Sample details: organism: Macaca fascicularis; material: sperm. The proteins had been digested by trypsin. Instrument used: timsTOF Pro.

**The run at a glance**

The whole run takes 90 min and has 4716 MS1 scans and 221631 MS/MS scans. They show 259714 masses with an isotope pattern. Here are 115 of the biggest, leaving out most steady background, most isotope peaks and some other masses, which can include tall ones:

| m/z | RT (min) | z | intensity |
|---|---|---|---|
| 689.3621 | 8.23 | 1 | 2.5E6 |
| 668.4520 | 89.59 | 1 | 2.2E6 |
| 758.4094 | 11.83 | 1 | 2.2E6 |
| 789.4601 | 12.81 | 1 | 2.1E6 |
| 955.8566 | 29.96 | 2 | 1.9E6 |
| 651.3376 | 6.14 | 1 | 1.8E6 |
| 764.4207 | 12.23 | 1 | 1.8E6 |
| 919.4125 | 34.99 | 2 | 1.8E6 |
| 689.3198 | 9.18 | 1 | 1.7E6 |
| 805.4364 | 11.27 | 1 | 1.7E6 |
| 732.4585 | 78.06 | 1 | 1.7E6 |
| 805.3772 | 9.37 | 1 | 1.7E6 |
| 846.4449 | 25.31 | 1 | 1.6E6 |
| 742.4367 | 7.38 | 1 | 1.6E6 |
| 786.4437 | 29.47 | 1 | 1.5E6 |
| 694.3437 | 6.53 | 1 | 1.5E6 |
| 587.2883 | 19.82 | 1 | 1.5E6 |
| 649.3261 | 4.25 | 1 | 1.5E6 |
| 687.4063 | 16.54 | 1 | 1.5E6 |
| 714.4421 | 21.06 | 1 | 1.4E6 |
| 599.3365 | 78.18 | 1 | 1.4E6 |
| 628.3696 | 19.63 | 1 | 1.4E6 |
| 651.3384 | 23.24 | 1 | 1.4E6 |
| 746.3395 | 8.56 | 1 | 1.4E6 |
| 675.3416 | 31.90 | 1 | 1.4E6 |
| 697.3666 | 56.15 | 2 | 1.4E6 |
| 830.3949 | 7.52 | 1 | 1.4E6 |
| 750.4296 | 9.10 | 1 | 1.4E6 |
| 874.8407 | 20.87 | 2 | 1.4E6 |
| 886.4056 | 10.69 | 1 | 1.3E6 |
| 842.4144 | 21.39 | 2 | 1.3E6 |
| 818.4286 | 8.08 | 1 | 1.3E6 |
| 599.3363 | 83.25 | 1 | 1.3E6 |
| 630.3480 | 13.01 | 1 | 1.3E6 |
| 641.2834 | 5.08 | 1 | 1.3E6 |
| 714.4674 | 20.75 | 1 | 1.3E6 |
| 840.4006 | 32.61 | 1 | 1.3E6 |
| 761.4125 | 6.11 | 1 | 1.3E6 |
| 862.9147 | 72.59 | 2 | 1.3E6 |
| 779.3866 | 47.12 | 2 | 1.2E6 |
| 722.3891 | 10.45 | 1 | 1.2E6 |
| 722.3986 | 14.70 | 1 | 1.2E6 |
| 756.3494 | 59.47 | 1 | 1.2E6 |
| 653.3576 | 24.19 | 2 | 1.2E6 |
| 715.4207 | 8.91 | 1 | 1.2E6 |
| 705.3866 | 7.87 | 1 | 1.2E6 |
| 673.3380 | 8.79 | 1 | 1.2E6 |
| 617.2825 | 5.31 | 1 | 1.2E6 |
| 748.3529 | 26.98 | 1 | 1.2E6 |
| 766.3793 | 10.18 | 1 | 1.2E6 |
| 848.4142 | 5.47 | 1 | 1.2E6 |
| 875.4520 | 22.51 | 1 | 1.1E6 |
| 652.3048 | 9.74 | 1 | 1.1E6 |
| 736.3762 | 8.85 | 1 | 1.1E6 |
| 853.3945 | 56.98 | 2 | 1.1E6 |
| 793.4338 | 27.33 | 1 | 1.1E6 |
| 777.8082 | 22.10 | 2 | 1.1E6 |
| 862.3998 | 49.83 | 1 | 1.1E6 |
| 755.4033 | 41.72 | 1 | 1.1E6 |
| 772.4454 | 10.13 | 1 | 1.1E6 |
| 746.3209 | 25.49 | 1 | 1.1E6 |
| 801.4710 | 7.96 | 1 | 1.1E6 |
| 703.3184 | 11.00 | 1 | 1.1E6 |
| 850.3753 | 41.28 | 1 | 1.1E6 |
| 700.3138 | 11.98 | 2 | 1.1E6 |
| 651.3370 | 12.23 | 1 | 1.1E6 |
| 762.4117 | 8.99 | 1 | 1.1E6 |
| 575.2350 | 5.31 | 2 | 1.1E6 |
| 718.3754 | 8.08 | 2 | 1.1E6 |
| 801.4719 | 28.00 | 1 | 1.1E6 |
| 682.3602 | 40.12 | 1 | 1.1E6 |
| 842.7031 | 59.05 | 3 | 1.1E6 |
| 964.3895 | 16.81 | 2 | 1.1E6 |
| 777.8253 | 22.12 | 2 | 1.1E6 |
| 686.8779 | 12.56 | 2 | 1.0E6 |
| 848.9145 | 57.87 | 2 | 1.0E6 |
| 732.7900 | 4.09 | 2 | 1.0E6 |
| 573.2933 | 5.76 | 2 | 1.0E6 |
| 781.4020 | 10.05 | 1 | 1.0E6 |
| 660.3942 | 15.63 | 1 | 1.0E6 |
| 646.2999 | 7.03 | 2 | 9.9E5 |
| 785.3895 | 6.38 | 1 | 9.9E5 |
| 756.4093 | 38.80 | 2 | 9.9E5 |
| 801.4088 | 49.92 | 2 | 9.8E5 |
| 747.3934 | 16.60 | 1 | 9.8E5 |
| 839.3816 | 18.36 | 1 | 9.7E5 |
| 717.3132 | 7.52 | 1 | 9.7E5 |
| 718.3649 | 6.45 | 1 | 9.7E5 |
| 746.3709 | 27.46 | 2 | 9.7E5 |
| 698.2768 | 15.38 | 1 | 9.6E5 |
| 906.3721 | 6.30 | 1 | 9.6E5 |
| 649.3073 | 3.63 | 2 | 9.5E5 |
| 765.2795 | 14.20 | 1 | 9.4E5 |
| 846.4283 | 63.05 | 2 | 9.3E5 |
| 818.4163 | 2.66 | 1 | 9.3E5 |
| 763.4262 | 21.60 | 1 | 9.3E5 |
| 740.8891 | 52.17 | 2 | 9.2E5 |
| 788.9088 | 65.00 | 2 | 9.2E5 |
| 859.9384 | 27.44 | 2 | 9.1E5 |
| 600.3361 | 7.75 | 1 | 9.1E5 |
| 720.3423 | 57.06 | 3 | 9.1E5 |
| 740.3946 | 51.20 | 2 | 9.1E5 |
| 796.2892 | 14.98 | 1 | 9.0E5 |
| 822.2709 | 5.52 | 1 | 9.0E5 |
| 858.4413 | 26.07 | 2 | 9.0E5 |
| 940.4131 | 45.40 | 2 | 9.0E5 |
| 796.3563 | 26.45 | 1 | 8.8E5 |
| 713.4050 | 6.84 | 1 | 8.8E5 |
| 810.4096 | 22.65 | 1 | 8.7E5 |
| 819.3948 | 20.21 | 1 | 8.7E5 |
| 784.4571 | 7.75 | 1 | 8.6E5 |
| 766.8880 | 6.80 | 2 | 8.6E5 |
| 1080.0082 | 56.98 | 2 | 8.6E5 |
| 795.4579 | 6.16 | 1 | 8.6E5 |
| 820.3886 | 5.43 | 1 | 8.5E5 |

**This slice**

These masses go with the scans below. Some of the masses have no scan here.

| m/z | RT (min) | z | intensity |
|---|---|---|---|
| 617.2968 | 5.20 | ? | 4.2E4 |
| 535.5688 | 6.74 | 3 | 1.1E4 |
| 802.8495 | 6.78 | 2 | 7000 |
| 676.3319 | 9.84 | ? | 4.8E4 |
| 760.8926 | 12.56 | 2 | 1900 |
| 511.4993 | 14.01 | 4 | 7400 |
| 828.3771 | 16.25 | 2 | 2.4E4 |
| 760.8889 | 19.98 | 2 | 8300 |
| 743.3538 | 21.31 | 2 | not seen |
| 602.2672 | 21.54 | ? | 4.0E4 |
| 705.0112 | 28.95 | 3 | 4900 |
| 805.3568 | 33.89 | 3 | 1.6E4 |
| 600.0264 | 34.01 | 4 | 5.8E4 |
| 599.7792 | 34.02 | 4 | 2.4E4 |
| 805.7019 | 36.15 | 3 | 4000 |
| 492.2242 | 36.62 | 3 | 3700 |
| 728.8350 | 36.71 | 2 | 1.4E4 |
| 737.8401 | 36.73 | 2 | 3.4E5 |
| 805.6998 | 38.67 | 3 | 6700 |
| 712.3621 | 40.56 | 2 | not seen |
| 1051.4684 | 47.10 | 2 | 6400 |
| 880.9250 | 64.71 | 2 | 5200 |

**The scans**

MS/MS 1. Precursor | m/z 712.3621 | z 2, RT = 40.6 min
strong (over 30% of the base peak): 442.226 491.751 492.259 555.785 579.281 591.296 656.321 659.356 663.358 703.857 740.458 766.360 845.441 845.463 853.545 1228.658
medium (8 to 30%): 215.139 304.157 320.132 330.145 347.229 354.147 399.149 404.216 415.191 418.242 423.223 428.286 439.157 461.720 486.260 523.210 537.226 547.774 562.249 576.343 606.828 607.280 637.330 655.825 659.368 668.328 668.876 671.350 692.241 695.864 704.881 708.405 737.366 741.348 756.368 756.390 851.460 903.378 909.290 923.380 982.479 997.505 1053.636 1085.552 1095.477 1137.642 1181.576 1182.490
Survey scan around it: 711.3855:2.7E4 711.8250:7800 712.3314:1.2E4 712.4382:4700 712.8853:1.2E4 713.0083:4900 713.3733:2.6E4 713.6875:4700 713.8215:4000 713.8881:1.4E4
Interpreted peaks: y2 +ER at 304.157, y5 +LEL at 659.368, y6 +W at 845.441, y6^2 at 423.223, y7 +H at 982.479, y7^2 at 491.751, y8^2 +Q at 555.785, y9 +A at 1181.576, y9^2 at 591.296, y10^2 +E at 655.825, b4 at 442.226, b5 +H at 579.281, b5-NH3 at 562.249, a2 at 215.139, parent-NH3^2 at 703.857
Call: LEAQHWLELER (99%)

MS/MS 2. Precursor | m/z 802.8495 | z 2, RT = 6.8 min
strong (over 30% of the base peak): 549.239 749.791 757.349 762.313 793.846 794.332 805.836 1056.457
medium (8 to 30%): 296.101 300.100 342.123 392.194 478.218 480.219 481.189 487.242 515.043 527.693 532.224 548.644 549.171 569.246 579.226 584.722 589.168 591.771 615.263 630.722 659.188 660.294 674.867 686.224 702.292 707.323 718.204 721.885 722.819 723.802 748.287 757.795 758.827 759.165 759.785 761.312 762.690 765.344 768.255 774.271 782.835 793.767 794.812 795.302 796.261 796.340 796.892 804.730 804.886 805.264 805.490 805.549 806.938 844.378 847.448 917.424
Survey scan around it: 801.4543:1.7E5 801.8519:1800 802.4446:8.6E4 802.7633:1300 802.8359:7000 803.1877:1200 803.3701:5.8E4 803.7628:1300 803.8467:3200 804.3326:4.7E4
Interpreted peaks: y4 at 549.239, y6 +PD at 761.312, y7 +R at 917.424, y9^2 +HQ at 591.771, b6 at 844.378, b8 +PD at 1056.457, parent-H2O^2 at 793.846, parent-NH3^2 at 794.332, internal PDE at 342.123
Call: VC[+57.0215]YHQRPDENMR (55%)

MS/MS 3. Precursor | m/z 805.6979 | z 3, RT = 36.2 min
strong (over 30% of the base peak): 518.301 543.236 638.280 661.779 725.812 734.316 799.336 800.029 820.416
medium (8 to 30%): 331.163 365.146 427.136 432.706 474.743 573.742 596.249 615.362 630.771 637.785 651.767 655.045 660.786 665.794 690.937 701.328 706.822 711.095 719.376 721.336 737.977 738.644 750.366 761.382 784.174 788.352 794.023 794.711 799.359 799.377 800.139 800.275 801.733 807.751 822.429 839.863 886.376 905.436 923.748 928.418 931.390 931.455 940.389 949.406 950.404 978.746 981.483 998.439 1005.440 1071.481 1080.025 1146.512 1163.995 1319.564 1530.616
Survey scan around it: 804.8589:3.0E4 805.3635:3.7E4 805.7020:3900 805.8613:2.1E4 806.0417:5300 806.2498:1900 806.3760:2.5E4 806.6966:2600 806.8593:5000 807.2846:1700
Interpreted peaks: y4 at 518.301, y6 +SN at 719.376, y7 +T at 820.416, y8^2 +Q at 474.743, b5 at 543.236, b9 at 1005.440, b10^2 +W at 596.249, b11^2 +E at 660.786, b12^2 +F at 734.316, b16^2 at 949.406, y8-NH3 at 931.455, y15-NH3^2 at 928.418, b4-NH3 at 427.136, b8-H2O at 886.376, b11-H2O^2 at 651.767, b12-NH3^2 at 725.812, b14-H2O^2 at 839.863, b16-H2O^2 at 940.389, parent-NH3^3 at 800.029
Call: QEN[+0.9840]AVSHHTWEFQTSNPVFR (65%) / Q[+0.9840]ENAVSHHTWEFQTSNPVFR (5%)

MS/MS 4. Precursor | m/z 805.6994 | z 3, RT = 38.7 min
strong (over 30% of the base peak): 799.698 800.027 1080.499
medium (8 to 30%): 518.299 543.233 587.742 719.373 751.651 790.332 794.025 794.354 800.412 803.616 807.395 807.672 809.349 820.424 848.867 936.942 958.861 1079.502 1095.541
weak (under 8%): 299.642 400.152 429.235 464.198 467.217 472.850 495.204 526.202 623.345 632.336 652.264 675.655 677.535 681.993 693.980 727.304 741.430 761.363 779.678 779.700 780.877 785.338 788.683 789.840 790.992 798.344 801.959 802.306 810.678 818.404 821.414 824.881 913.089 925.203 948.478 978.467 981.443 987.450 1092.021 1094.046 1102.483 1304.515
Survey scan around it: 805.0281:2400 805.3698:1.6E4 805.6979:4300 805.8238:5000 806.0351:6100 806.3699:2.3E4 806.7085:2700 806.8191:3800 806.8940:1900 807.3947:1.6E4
Interpreted peaks: y4 at 518.299, y5 +N at 632.336, y6 +S at 719.373, y7 +T at 820.424, y8 +Q at 948.478, y9 +F at 1095.541, y13^2 at 824.881, y15^2 +SH at 936.942, y18^2 +N[+0.9840]AV at 1079.502, b5 at 543.233, b13^2 at 798.344, b14^2 +T at 848.867, b5-NH3 at 526.202, b10-NH3^2 at 587.742, b11-NH3^2 at 652.264, b13-NH3^2 at 789.840, parent-H2O^3 at 799.698, parent-NH3^3 at 800.027
Call: QEN[+0.9840]AVSHHTWEFQTSNPVFR (85%)

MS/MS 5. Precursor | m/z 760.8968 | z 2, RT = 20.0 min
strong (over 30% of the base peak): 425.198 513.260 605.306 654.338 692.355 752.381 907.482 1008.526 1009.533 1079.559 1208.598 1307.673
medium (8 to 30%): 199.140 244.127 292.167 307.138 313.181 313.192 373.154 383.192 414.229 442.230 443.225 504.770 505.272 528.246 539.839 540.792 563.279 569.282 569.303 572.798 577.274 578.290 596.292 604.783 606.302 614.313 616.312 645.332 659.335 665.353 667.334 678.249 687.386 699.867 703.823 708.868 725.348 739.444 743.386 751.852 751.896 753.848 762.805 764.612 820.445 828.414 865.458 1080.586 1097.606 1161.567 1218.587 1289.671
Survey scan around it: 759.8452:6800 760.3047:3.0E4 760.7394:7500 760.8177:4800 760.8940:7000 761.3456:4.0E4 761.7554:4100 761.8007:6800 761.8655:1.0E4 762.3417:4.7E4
Interpreted peaks: y3 +YDK at 425.198, y6 +PGL at 692.355, y7 +K at 820.445, y8 +S at 907.482, y9 +T at 1008.526, y9^2 at 504.770, y10 +A at 1079.559, y11 +E at 1208.598, y12 +V at 1307.673, y12^2 at 654.338, b3 +NVV at 313.181, b4 +E at 442.230, b5 +A at 513.260, b6 +T at 614.313, y2-H2O at 244.127, y12-H2O at 1289.671, y12-H2O^2 at 645.332, b6-H2O at 596.292, a4 at 414.229, parent-H2O^2 at 751.896, parent-NH3^2 at 752.381, internal VV at 199.140, y9^2 isotope at 505.272
Call: NVVEATSKPGLYDK (99%)

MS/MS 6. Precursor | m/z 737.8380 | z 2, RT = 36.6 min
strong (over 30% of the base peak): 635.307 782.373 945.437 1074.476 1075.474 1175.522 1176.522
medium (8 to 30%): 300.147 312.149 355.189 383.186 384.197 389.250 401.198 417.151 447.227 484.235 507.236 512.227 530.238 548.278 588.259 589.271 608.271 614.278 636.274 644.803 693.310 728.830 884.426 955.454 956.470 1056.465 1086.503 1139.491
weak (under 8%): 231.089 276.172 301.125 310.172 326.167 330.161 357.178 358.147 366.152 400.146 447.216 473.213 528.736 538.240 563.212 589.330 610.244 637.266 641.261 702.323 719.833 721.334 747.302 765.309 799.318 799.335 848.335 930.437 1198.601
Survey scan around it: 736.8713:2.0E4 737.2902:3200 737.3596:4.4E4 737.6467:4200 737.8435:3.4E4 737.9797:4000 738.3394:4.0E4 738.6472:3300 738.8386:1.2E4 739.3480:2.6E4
Interpreted peaks: y2 +YK at 310.172, y3 +H at 447.227, y4 +T at 548.278, y5 +S at 635.307, y6 +F at 782.373, y7 +Y at 945.437, y8 +E at 1074.476, y9 +T at 1175.522, y9^2 at 588.259, y10^2 +L at 644.803, y11^2 +D at 702.323, b3 +ADL at 300.147, b4 +T at 401.198, b5 +E at 530.238, y8-H2O at 1056.465, y8-H2O^2 at 528.736, b4-H2O at 383.186, b5-H2O at 512.227, parent-H2O^2 at 728.830, internal HY at 301.125, internal DLT-H2O at 312.149, internal DLT at 330.161, internal LTEY at 507.236, y9 isotope at 1176.522
Call: ADLTEYFSTHYK (99%)

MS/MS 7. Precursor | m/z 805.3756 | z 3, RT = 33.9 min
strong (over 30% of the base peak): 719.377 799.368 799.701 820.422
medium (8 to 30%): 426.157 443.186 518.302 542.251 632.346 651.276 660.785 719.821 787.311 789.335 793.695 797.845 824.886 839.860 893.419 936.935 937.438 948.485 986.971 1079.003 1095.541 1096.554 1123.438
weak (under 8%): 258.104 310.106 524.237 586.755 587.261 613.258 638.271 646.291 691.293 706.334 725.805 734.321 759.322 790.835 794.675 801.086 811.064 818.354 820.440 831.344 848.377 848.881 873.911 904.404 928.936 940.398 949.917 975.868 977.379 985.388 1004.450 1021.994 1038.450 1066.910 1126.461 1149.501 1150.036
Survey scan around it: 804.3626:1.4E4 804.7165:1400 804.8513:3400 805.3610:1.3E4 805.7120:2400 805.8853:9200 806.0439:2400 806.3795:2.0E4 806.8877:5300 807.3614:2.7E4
Against scan 4, the neutral mass is about 0.97 Da lighter. Recurring here: that scan's y4, y5, y6, y7, y8, y9, y13^2 and y15^2. Shifted by that mass, divided by the ion's charge: scan 4's b5 to 542.251, b13^2 to 797.845, b14^2 to 848.377, y18^2 to 1079.003.
Interpreted peaks: y4 at 518.302, y5 +N at 632.346, y6 +S at 719.377, y7 +T at 820.422, y8 +Q at 948.485, y9 +F at 1095.541, y13^2 at 824.886, y14^2 +H at 893.419, y15^2 +S at 936.935, y17^2 +AV at 1021.994, y18^2 +N at 1079.003, b2 +QE at 258.104, b4 +NA at 443.186, b5 +V at 542.251, b9 at 1004.450, b13^2 at 797.845, b14^2 +T at 848.377, b4-NH3 at 426.157, b5-H2O at 524.237, b10-H2O^2 at 586.755, b10-NH3^2 at 587.261, b11-H2O^2 at 651.276, b13-NH3^2 at 789.335, b14-NH3^2 at 839.860, b16-NH3^2 at 940.398, b18-NH3^2 at 1038.450, parent-H2O^3 at 799.368, parent-NH3^3 at 799.701, b14^2 isotope at 848.881
Call: QENAVSHHTWEFQTSNPVFR (99%)

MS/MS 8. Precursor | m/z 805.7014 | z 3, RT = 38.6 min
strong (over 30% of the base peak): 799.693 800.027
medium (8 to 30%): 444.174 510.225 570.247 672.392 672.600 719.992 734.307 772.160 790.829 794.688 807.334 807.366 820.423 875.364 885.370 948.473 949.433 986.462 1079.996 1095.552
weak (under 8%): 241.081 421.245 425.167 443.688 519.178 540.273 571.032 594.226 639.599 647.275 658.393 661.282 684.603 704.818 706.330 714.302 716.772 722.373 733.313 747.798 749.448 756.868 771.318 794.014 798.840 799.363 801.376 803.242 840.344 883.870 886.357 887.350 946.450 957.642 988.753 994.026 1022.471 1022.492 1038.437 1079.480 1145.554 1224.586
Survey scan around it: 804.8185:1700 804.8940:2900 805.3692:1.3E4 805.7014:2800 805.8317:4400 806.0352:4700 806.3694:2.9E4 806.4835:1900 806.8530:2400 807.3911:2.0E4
The same precursor as scan 4 and at about the same time. Recurring here: scan 4's y7, y8, y9 and y18^2.
Interpreted peaks: y3 +VFR at 421.245, y7 at 820.423, y8 +Q at 948.473, y9 +F at 1095.552, y10 +E at 1224.586, y16^2 at 986.462, y18^2 +N[+0.9840]A at 1079.480, b4 at 444.174, b12^2 at 734.307, b2-NH3 at 241.081, b8-H2O at 886.357, b8-NH3 at 887.350, b8-H2O^2 at 443.688, b14-NH3^2 at 840.344, b15-NH3^2 at 883.870, b18-H2O^2 at 1038.437, parent-H2O^3 at 799.693, parent-NH3^3 at 800.027
Call: QEN[+0.9840]AVSHHTWEFQTSNPVFR (65%) / Q[+0.9840]ENAVSHHTWEFQTSNPVFR (10%)

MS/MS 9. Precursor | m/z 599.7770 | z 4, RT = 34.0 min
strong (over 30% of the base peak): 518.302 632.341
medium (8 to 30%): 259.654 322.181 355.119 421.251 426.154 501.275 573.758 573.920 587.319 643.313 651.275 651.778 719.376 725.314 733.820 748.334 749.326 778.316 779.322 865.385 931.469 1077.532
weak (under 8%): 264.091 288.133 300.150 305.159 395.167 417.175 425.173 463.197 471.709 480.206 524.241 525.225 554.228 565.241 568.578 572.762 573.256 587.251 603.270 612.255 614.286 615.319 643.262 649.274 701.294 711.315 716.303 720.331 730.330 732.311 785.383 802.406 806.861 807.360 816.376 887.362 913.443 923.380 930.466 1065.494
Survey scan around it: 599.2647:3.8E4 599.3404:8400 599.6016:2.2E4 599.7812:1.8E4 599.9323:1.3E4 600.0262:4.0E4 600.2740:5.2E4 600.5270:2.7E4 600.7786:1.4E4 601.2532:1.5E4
Interpreted peaks: y2 +FR at 322.181, y3 +V at 421.251, y4 +P at 518.302, y4^2 at 259.654, y5 +N at 632.341, y6 +S at 719.376, y7 +T[-18.0106] at 802.406, y8 +Q at 930.466, y9 +F at 1077.532, b12^2 at 733.820, y2-NH3 at 305.159, y4-NH3 at 501.275, y5-NH3 at 615.319, y7-NH3 at 785.383, y8-NH3 at 913.443, y13-H2O^2 at 806.861, y13-NH3^2 at 807.360, b3-NH3 at 355.119, b4-H2O at 425.173, b4-NH3 at 426.154, b5-H2O at 524.241, b5-NH3 at 525.225, b6-NH3 at 612.255, b7-H2O at 748.334, b7-NH3 at 749.326, b10-NH3^2 at 587.251, b11-H2O^2 at 651.275, b11-NH3^2 at 651.778, b12-NH3^2 at 725.314, internal TW at 288.133, internal SHHT at 463.197, internal HTWE at 554.228
Call: QENAVSHHTWEFQT[-18.0106]SNPVFR (40%)

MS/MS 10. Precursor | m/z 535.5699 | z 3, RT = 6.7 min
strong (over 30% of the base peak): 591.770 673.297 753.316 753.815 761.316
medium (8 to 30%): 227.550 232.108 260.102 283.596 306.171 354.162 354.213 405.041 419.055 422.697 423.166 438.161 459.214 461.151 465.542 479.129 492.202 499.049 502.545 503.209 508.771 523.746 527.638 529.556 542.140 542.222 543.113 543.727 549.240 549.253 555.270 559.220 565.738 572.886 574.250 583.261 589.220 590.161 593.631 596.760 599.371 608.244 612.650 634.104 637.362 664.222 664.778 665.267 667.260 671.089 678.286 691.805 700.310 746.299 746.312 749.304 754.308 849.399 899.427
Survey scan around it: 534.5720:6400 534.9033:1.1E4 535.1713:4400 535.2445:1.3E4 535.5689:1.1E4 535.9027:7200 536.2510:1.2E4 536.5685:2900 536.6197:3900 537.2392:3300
Interpreted peaks: y4 at 549.240, y6 +PD at 761.316, y7^2 +R at 459.214, y9^2 +HQ at 591.770, y10^2 +Y at 673.297, y11^2 +C[+57.0215] at 753.316, y11^3 at 502.545, b2 +VC[+57.0215] at 260.102, b3 +Y at 423.166, b6^2 +HQR at 422.697, y9-NH3^2 at 583.261, y10-NH3^2 at 664.778, b4-H2O at 542.222, a2 at 232.108, parent-H2O^3 at 529.556, y11^2 isotope at 753.815
Call: VC[+57.0215]YHQRPDENMR (99%)

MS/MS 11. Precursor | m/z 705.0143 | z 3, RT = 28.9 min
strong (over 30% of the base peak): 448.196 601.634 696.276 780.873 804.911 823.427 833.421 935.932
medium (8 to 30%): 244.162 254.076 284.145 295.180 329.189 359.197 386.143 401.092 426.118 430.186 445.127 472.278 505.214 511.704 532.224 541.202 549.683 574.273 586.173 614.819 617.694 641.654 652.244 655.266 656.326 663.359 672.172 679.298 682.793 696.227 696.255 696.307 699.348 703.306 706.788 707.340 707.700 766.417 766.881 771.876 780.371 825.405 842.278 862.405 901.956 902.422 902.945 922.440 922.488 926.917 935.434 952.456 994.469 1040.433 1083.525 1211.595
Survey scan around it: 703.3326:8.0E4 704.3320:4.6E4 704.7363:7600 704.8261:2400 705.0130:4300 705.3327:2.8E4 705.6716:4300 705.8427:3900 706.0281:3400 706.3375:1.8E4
Interpreted peaks: y2 +PK at 244.162, y15^2 at 804.911, y16^2 +G at 833.421, y17^2 +H at 901.956, y17^3 at 601.634, b3 +FYH at 448.196, b4 +G at 505.214, b17^2 at 935.434, b3-H2O at 430.186, b16-NH3^2 at 862.405, b17-NH3^2 at 926.917, b17^2 isotope at 935.932
Call: FYHGPGNLGIRPDQTSEPK (60%)

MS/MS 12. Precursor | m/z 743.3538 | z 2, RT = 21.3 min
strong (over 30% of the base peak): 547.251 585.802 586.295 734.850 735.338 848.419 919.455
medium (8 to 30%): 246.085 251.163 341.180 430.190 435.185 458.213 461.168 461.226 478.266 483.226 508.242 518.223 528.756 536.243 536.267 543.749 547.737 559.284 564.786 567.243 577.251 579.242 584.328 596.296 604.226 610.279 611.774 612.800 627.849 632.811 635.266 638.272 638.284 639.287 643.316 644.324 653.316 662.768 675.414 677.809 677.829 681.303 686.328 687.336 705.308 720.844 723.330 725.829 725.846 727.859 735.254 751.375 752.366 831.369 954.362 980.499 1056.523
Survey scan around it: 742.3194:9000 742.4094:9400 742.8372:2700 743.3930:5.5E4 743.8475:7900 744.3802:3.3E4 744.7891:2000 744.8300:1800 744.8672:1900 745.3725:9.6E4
Interpreted peaks: y4 at 536.243, y6 +AQ at 735.338, y7 +I at 848.419, y8 +A at 919.455, y9 +H at 1056.523, y9^2 at 528.756, y12^2 +SDI at 686.328, b4 at 430.190, b5 +H at 567.243, b6 +A at 638.284, b7 +I at 751.375, y4-H2O at 518.223, y12-NH3^2 at 677.829, parent-NH3^2 at 734.850
Call: NSDIHAIAQC[+57.0215]TQK (99%)

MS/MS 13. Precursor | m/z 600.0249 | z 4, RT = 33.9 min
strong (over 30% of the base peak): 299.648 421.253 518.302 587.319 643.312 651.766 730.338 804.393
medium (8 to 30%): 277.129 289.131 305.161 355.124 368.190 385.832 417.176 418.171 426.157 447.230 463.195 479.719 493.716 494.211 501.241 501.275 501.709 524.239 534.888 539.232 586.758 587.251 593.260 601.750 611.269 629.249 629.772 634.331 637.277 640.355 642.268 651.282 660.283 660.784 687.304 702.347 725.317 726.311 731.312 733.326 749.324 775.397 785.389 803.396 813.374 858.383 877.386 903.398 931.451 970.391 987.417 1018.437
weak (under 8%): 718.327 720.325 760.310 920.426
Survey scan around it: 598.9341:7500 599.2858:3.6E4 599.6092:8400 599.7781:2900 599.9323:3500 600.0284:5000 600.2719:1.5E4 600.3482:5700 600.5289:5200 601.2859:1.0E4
Against scan 7, the neutral mass is about 17.03 Da lighter. Shared peaks include that scan's y4. Moved by the same mass: that scan's b4 to 426.157, b9 to 987.417.
Interpreted peaks: y3 +VFR at 421.253, y4 +P at 518.302, b3 +[-17.0265]-QEN at 355.124, b4 +A at 426.157, b7 +VSH at 749.324, b9 +HT at 987.417, b9^2 at 494.211, b10^2 +W at 587.251, b11^2 +E at 651.766, b12^2 +F at 725.317, y2-NH3 at 305.161, y4-NH3 at 501.275, y6-NH3 at 702.347, y7-NH3 at 803.396, y8-NH3 at 931.451, b7-H2O at 731.312, b9-NH3 at 970.391, internal WEF at 463.195
Call: [-17.0265]-QENAVSHHTWEFQTSNPVFR (90%)

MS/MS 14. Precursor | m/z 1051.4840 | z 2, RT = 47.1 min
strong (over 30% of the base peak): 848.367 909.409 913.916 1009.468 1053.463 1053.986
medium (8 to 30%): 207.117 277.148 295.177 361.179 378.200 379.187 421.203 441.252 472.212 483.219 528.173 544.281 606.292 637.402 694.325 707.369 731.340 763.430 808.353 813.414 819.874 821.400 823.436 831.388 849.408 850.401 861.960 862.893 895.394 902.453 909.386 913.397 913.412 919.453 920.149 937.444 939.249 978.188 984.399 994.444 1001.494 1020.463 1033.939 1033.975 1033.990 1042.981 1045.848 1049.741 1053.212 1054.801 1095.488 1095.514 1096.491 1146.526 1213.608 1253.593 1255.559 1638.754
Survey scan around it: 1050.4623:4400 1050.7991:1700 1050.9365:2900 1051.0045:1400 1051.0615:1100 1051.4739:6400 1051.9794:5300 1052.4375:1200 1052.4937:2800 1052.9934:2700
Interpreted peaks: y5 at 606.292, y7 +DS at 808.353, y8 +T at 909.409, y10 +SV at 1095.514, y12 +SA at 1253.593, y16^2 at 862.893, y17^2 +T at 913.412, b2 +IY at 277.148, b3 +T at 378.200, b7 at 849.408, b5-H2O at 544.281, b7-H2O at 831.388, parent-NH3^2 at 1042.981, y17^2 isotope at 913.916
Call: IYTSPTWSASVTDSSWSAR (90%)

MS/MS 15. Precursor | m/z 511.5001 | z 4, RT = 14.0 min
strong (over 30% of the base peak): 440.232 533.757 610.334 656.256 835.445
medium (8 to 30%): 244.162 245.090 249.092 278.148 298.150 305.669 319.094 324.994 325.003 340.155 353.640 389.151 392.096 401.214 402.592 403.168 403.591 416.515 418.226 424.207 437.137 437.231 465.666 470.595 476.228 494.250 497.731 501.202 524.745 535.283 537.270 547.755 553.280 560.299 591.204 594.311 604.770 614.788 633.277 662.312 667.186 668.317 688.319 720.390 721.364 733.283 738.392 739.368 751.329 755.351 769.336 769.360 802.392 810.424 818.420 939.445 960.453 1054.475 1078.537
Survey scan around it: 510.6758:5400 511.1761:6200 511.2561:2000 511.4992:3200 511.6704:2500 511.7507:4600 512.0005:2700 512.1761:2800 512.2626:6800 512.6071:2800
Interpreted peaks: y3 +QHR at 440.232, y5 +VA at 610.334, y5^2 at 305.669, y6 +Q at 738.392, y7 +P at 835.445, y7^2 at 418.226, y9 +EN at 1078.537, b6 at 656.256, b7 +L at 769.336, b10^2 +LT[-18.0106]E at 547.755, b11^2 +N at 604.770, b15^2 at 802.392, y6-NH3 at 721.364, y7-NH3 at 818.420, b2-NH3 at 249.092, b7-H2O at 751.329, internal NPQ at 340.155
Call: HQSTSDLLT[-18.0106]ENPQVAQHR (35%) / HQSTSDLLTE[-18.0106]NPQVAQHR (5%)

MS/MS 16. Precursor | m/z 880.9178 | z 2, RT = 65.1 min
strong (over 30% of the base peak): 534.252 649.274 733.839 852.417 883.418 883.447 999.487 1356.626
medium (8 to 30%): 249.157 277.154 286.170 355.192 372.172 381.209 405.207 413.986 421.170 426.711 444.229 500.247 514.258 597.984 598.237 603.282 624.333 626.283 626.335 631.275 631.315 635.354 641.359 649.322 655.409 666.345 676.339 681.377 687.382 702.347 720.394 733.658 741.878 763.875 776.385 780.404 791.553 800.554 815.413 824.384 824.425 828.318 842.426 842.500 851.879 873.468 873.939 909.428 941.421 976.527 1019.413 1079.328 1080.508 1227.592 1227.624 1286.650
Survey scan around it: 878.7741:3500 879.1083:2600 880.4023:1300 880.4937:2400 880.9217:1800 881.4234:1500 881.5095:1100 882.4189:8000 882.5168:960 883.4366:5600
Interpreted peaks: y3 +FSK at 381.209, y7 at 852.417, y7^2 at 426.711, y8 +F at 999.487, y8^2 at 500.247, y10 +DI at 1227.592, y11 +E at 1356.626, y13^2 +YQ at 824.384, b2 +IY at 277.154, b3 +Q at 405.207, b4 +E at 534.252, b5 +D at 649.274, b7 +IF at 909.428, y12-H2O^2 at 733.839, b5-H2O at 631.275, a2 at 249.157, internal YQE at 421.170
Call: IYQEDIFPC[+57.0215]LTFSK (99%)

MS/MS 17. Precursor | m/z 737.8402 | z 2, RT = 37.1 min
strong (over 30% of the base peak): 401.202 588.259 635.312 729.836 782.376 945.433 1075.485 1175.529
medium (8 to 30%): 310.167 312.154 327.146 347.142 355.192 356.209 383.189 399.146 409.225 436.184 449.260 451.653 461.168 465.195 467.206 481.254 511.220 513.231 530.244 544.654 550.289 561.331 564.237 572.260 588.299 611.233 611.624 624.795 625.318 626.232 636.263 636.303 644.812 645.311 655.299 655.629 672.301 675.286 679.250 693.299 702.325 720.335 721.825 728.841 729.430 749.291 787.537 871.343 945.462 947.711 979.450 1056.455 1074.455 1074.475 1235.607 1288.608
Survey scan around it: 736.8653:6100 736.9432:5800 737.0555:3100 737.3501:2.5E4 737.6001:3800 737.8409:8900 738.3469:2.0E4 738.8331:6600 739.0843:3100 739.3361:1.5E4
Same precursor as scan 6. Shared peaks include that scan's y5, y6, y7, y8, y9, y9^2, y10^2 and y11^2.
Interpreted peaks: y5 at 635.312, y6 +F at 782.376, y7 +Y at 945.433, y8 +E at 1074.475, y9 +T at 1175.529, y9^2 at 588.259, y10 +L at 1288.608, y10^2 at 644.812, y11^2 +D at 702.325, b4 at 401.202, b5 +E at 530.244, b6 +Y at 693.299, y8-H2O at 1056.455, y10-NH3^2 at 636.303, b4-H2O at 383.189, b6-H2O at 675.286, parent-H2O^2 at 728.841, y10^2 isotope at 645.311
Call: ADLTEYFSTHYK (99%)

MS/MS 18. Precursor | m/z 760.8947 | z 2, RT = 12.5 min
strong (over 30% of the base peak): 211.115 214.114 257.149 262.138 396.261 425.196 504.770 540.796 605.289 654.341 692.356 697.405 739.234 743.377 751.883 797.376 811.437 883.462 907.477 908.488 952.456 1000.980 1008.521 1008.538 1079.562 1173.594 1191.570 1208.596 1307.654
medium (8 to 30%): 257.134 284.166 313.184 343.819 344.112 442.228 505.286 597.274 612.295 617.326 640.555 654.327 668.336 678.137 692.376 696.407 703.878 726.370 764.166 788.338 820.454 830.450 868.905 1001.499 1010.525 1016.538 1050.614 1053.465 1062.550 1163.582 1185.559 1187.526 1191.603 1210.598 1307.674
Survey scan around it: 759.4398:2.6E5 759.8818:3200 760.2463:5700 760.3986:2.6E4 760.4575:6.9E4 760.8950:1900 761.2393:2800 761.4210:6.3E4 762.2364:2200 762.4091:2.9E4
The same precursor as scan 5, but 7 min earlier. The peaks in common include that scan's y7, y8, y9, y9^2, y10, y11, y12 and y12^2.
Interpreted peaks: y2 +DK at 262.138, y3 +Y at 425.196, y6 +PGL at 692.356, y7 +K at 820.454, y8 +S at 907.477, y9 +T at 1008.538, y9^2 at 504.770, y10 +A at 1079.562, y11 +E at 1208.596, y12 +V at 1307.674, y12^2 at 654.341, y13^2 +V at 703.878, b2 +NV at 214.114, b3 +V at 313.184, b4 +E at 442.228, y10-NH3 at 1062.550, y11-NH3 at 1191.603, b6-NH3 at 597.274, b8-H2O at 811.437, b9-H2O at 908.488, parent-H2O^2 at 751.883, internal KPGL at 396.261
Call: NVVEATSKPGLYDK (99%)

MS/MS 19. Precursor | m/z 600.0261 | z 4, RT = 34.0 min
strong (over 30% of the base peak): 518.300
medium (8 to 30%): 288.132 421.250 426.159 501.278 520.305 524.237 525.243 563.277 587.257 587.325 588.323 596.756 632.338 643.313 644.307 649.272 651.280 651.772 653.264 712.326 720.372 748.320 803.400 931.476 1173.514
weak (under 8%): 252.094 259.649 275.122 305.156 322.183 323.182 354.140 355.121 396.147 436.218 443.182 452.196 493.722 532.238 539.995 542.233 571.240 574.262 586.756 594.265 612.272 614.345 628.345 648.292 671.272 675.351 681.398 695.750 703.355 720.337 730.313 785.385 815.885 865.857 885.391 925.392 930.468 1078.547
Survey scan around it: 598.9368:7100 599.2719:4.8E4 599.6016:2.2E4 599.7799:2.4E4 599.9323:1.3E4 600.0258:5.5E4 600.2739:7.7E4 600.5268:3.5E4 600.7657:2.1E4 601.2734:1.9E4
Same precursor as scan 13 and at about the same time. Shared peaks include that scan's b3, b4, b10^2, b11^2, y3 and y4.
Interpreted peaks: y2 +FR at 322.183, y3 +V at 421.250, y4 +P at 518.300, y5 +N at 632.338, b3 +[-17.0265]-QEN at 355.121, b4 +A at 426.159, b6 +VS at 612.272, b10 at 1173.514, b10^2 at 587.257, b11^2 +E at 651.772, y2-NH3 at 305.156, y4-NH3 at 501.278, y7-NH3 at 803.400, y8-H2O at 930.468, y8-NH3 at 931.476, y9-NH3 at 1078.547, y13-H2O^2 at 815.885
Call: [-17.0265]-QENAVSHHTWEFQTSNPVFR (90%)

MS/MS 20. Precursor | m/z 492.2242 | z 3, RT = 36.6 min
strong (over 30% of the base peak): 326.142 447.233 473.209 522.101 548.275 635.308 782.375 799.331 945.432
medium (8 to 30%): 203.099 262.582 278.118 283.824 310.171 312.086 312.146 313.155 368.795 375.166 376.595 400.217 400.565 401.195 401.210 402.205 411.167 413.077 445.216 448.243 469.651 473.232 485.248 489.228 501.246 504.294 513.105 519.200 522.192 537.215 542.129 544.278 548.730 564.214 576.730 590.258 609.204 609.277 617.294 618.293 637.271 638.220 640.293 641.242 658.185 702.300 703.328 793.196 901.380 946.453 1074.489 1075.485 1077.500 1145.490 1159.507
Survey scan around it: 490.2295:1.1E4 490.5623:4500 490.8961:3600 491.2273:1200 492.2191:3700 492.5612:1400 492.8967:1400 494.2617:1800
The same neutral mass as scan 6, in a different charge state and at about the same time. Recurring here: scan 6's b4, y2, y3, y4, y5, y6, y7 and y8.
Interpreted peaks: y2 +YK at 310.171, y3 +H at 447.233, y4 +T at 548.275, y5 +S at 635.308, y6 +F at 782.375, y7 +Y at 945.432, y7^2 at 473.232, y8 +E at 1074.489, b4 at 401.195, y5-H2O at 617.294, y5-NH3 at 618.293, internal STH at 326.142, internal FSTH at 473.209, y8 isotope at 1075.485
Call: ADLTEYFSTHYK (90%)

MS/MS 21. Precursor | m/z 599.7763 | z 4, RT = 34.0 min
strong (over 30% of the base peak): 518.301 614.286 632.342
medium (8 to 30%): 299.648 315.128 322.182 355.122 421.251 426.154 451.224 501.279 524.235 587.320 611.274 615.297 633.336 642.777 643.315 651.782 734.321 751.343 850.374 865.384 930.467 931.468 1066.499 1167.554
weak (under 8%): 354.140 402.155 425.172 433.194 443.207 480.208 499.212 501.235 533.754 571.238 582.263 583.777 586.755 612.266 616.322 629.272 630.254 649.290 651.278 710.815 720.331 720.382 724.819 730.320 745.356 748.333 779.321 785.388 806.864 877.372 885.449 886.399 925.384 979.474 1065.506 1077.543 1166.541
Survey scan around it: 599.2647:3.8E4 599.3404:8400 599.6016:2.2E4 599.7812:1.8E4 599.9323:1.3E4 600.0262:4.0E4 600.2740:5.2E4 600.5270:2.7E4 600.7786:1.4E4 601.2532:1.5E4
Interpreted peaks: y2 +FR at 322.182, y3 +V at 421.251, y4 +P at 518.301, y5 +N at 632.342, b6 at 611.274, b7 +H at 748.333, b8^2 +H at 443.207, b10^2 +TW at 586.755, b11^2 +E at 651.278, b12^2 +F at 724.819, y4-NH3 at 501.279, y8-H2O at 930.467, y8-NH3 at 931.468, y9-H2O at 1077.543, b3-H2O at 354.140, b3-NH3 at 355.122, b4-H2O at 425.172, b4-NH3 at 426.154, b5-H2O at 524.235, b7-H2O at 730.320, b11-NH3^2 at 642.777, a7 at 720.331, internal ENA at 315.128, b11^2 isotope at 651.782
Call: QENAVS[-18.0106]HHTWEFQTSNPVFR (40%) / QENAVSHHT[-18.0106]WEFQTSNPVFR (35%) / QENAVSHHTWE[-18.0106]FQTSNPVFR (5%)

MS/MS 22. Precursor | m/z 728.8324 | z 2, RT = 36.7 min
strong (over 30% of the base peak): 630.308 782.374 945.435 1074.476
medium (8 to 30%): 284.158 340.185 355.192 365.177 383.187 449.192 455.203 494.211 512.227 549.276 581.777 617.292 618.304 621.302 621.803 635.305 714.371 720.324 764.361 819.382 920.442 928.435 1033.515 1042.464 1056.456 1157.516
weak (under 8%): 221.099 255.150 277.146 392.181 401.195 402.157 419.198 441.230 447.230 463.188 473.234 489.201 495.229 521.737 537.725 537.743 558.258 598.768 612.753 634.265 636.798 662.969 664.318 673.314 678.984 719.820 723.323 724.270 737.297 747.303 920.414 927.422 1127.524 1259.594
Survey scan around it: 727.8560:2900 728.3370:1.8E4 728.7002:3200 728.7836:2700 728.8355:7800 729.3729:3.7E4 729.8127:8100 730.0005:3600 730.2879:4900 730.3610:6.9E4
Compared with scan 20, the neutral mass is about 18.00 Da lighter. Shared peaks include scan 20's y3, y5, y6, y7 and y8. Shifted by that mass: scan 20's b4 to 383.187.
Interpreted peaks: y3 +HYK at 447.230, y5 +ST at 635.305, y6 +F at 782.374, y7 +Y at 945.435, y8 +E at 1074.476, y8^2 at 537.743, y9 +T[-18.0106] at 1157.516, b4 at 383.187, b5 +E at 512.227, y5-H2O at 617.292, y6-H2O at 764.361, y7-H2O at 927.422, y8-H2O at 1056.456, b4-H2O at 365.177, b5-H2O at 494.211, a4 at 355.192, parent-H2O^2 at 719.820, parent-NH3^2 at 720.324, internal STHY at 489.201
Call: ADLT[-18.0106]EYFSTHYK (65%) / AD[-18.0106]LTEYFSTHYK (20%)

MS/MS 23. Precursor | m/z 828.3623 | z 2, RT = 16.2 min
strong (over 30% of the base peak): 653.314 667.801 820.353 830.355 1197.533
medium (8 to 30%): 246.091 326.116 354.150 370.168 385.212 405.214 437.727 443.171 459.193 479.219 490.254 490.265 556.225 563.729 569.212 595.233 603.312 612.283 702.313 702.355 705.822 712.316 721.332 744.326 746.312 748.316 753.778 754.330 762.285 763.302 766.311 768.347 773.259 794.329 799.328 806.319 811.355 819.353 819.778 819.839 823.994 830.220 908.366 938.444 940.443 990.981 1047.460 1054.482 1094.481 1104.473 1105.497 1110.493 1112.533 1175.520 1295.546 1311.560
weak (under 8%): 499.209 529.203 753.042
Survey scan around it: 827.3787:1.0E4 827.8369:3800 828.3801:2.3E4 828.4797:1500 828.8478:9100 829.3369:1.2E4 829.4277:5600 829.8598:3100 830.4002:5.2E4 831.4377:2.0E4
Interpreted peaks: y4 at 490.265, y5 +Y at 653.314, y6 +D at 768.347, y8 +GI at 938.444, y10 +GD at 1110.493, y11 +S at 1197.533, y12 +N at 1311.560, y13^2 +V at 705.822, b2 +MN at 246.091, b4 +VN at 459.193, y3-H2O at 385.212, y14-NH3^2 at 754.330, b5-NH3 at 529.203, parent-H2O^2 at 819.353, parent-NH3^2 at 819.839
Call: MNVNSGDGIDYSQQK (99%)

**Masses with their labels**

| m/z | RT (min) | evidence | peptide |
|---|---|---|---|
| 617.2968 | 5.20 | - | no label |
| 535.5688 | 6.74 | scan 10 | VC[+57.0215]YHQRPDENMR |
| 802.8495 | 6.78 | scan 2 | VC[+57.0215]YHQRPDENMR (uncertain) |
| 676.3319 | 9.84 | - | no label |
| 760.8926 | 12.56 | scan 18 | NVVEATSKPGLYDK |
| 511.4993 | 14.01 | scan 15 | HQSTSDLLT[-18.0106]ENPQVAQHR (only a guess) |
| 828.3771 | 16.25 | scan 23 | MNVNSGDGIDYSQQK |
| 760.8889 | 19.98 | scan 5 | NVVEATSKPGLYDK |
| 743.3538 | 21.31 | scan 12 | NSDIHAIAQC[+57.0215]TQK |
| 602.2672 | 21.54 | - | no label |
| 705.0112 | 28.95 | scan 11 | FYHGPGNLGIRPDQTSEPK (uncertain) |
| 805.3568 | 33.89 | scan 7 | QENAVSHHTWEFQTSNPVFR |
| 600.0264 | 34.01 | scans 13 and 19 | [-17.0265]-QENAVSHHTWEFQTSNPVFR |
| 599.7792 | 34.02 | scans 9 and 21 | QENAVS[-18.0106]HHTWEFQTSNPVFR (only a guess) |
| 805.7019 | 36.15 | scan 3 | QEN[+0.9840]AVSHHTWEFQTSNPVFR (uncertain) |
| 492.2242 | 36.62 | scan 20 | ADLTEYFSTHYK |
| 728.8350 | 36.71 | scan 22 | ADLT[-18.0106]EYFSTHYK (site uncertain) |
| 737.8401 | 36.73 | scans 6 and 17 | ADLTEYFSTHYK |
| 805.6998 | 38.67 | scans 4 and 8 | QEN[+0.9840]AVSHHTWEFQTSNPVFR |
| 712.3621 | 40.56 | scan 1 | LEAQHWLELER |
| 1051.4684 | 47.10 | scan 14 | IYTSPTWSASVTDSSWSAR |
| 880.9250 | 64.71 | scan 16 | IYQEDIFPC[+57.0215]LTFSK |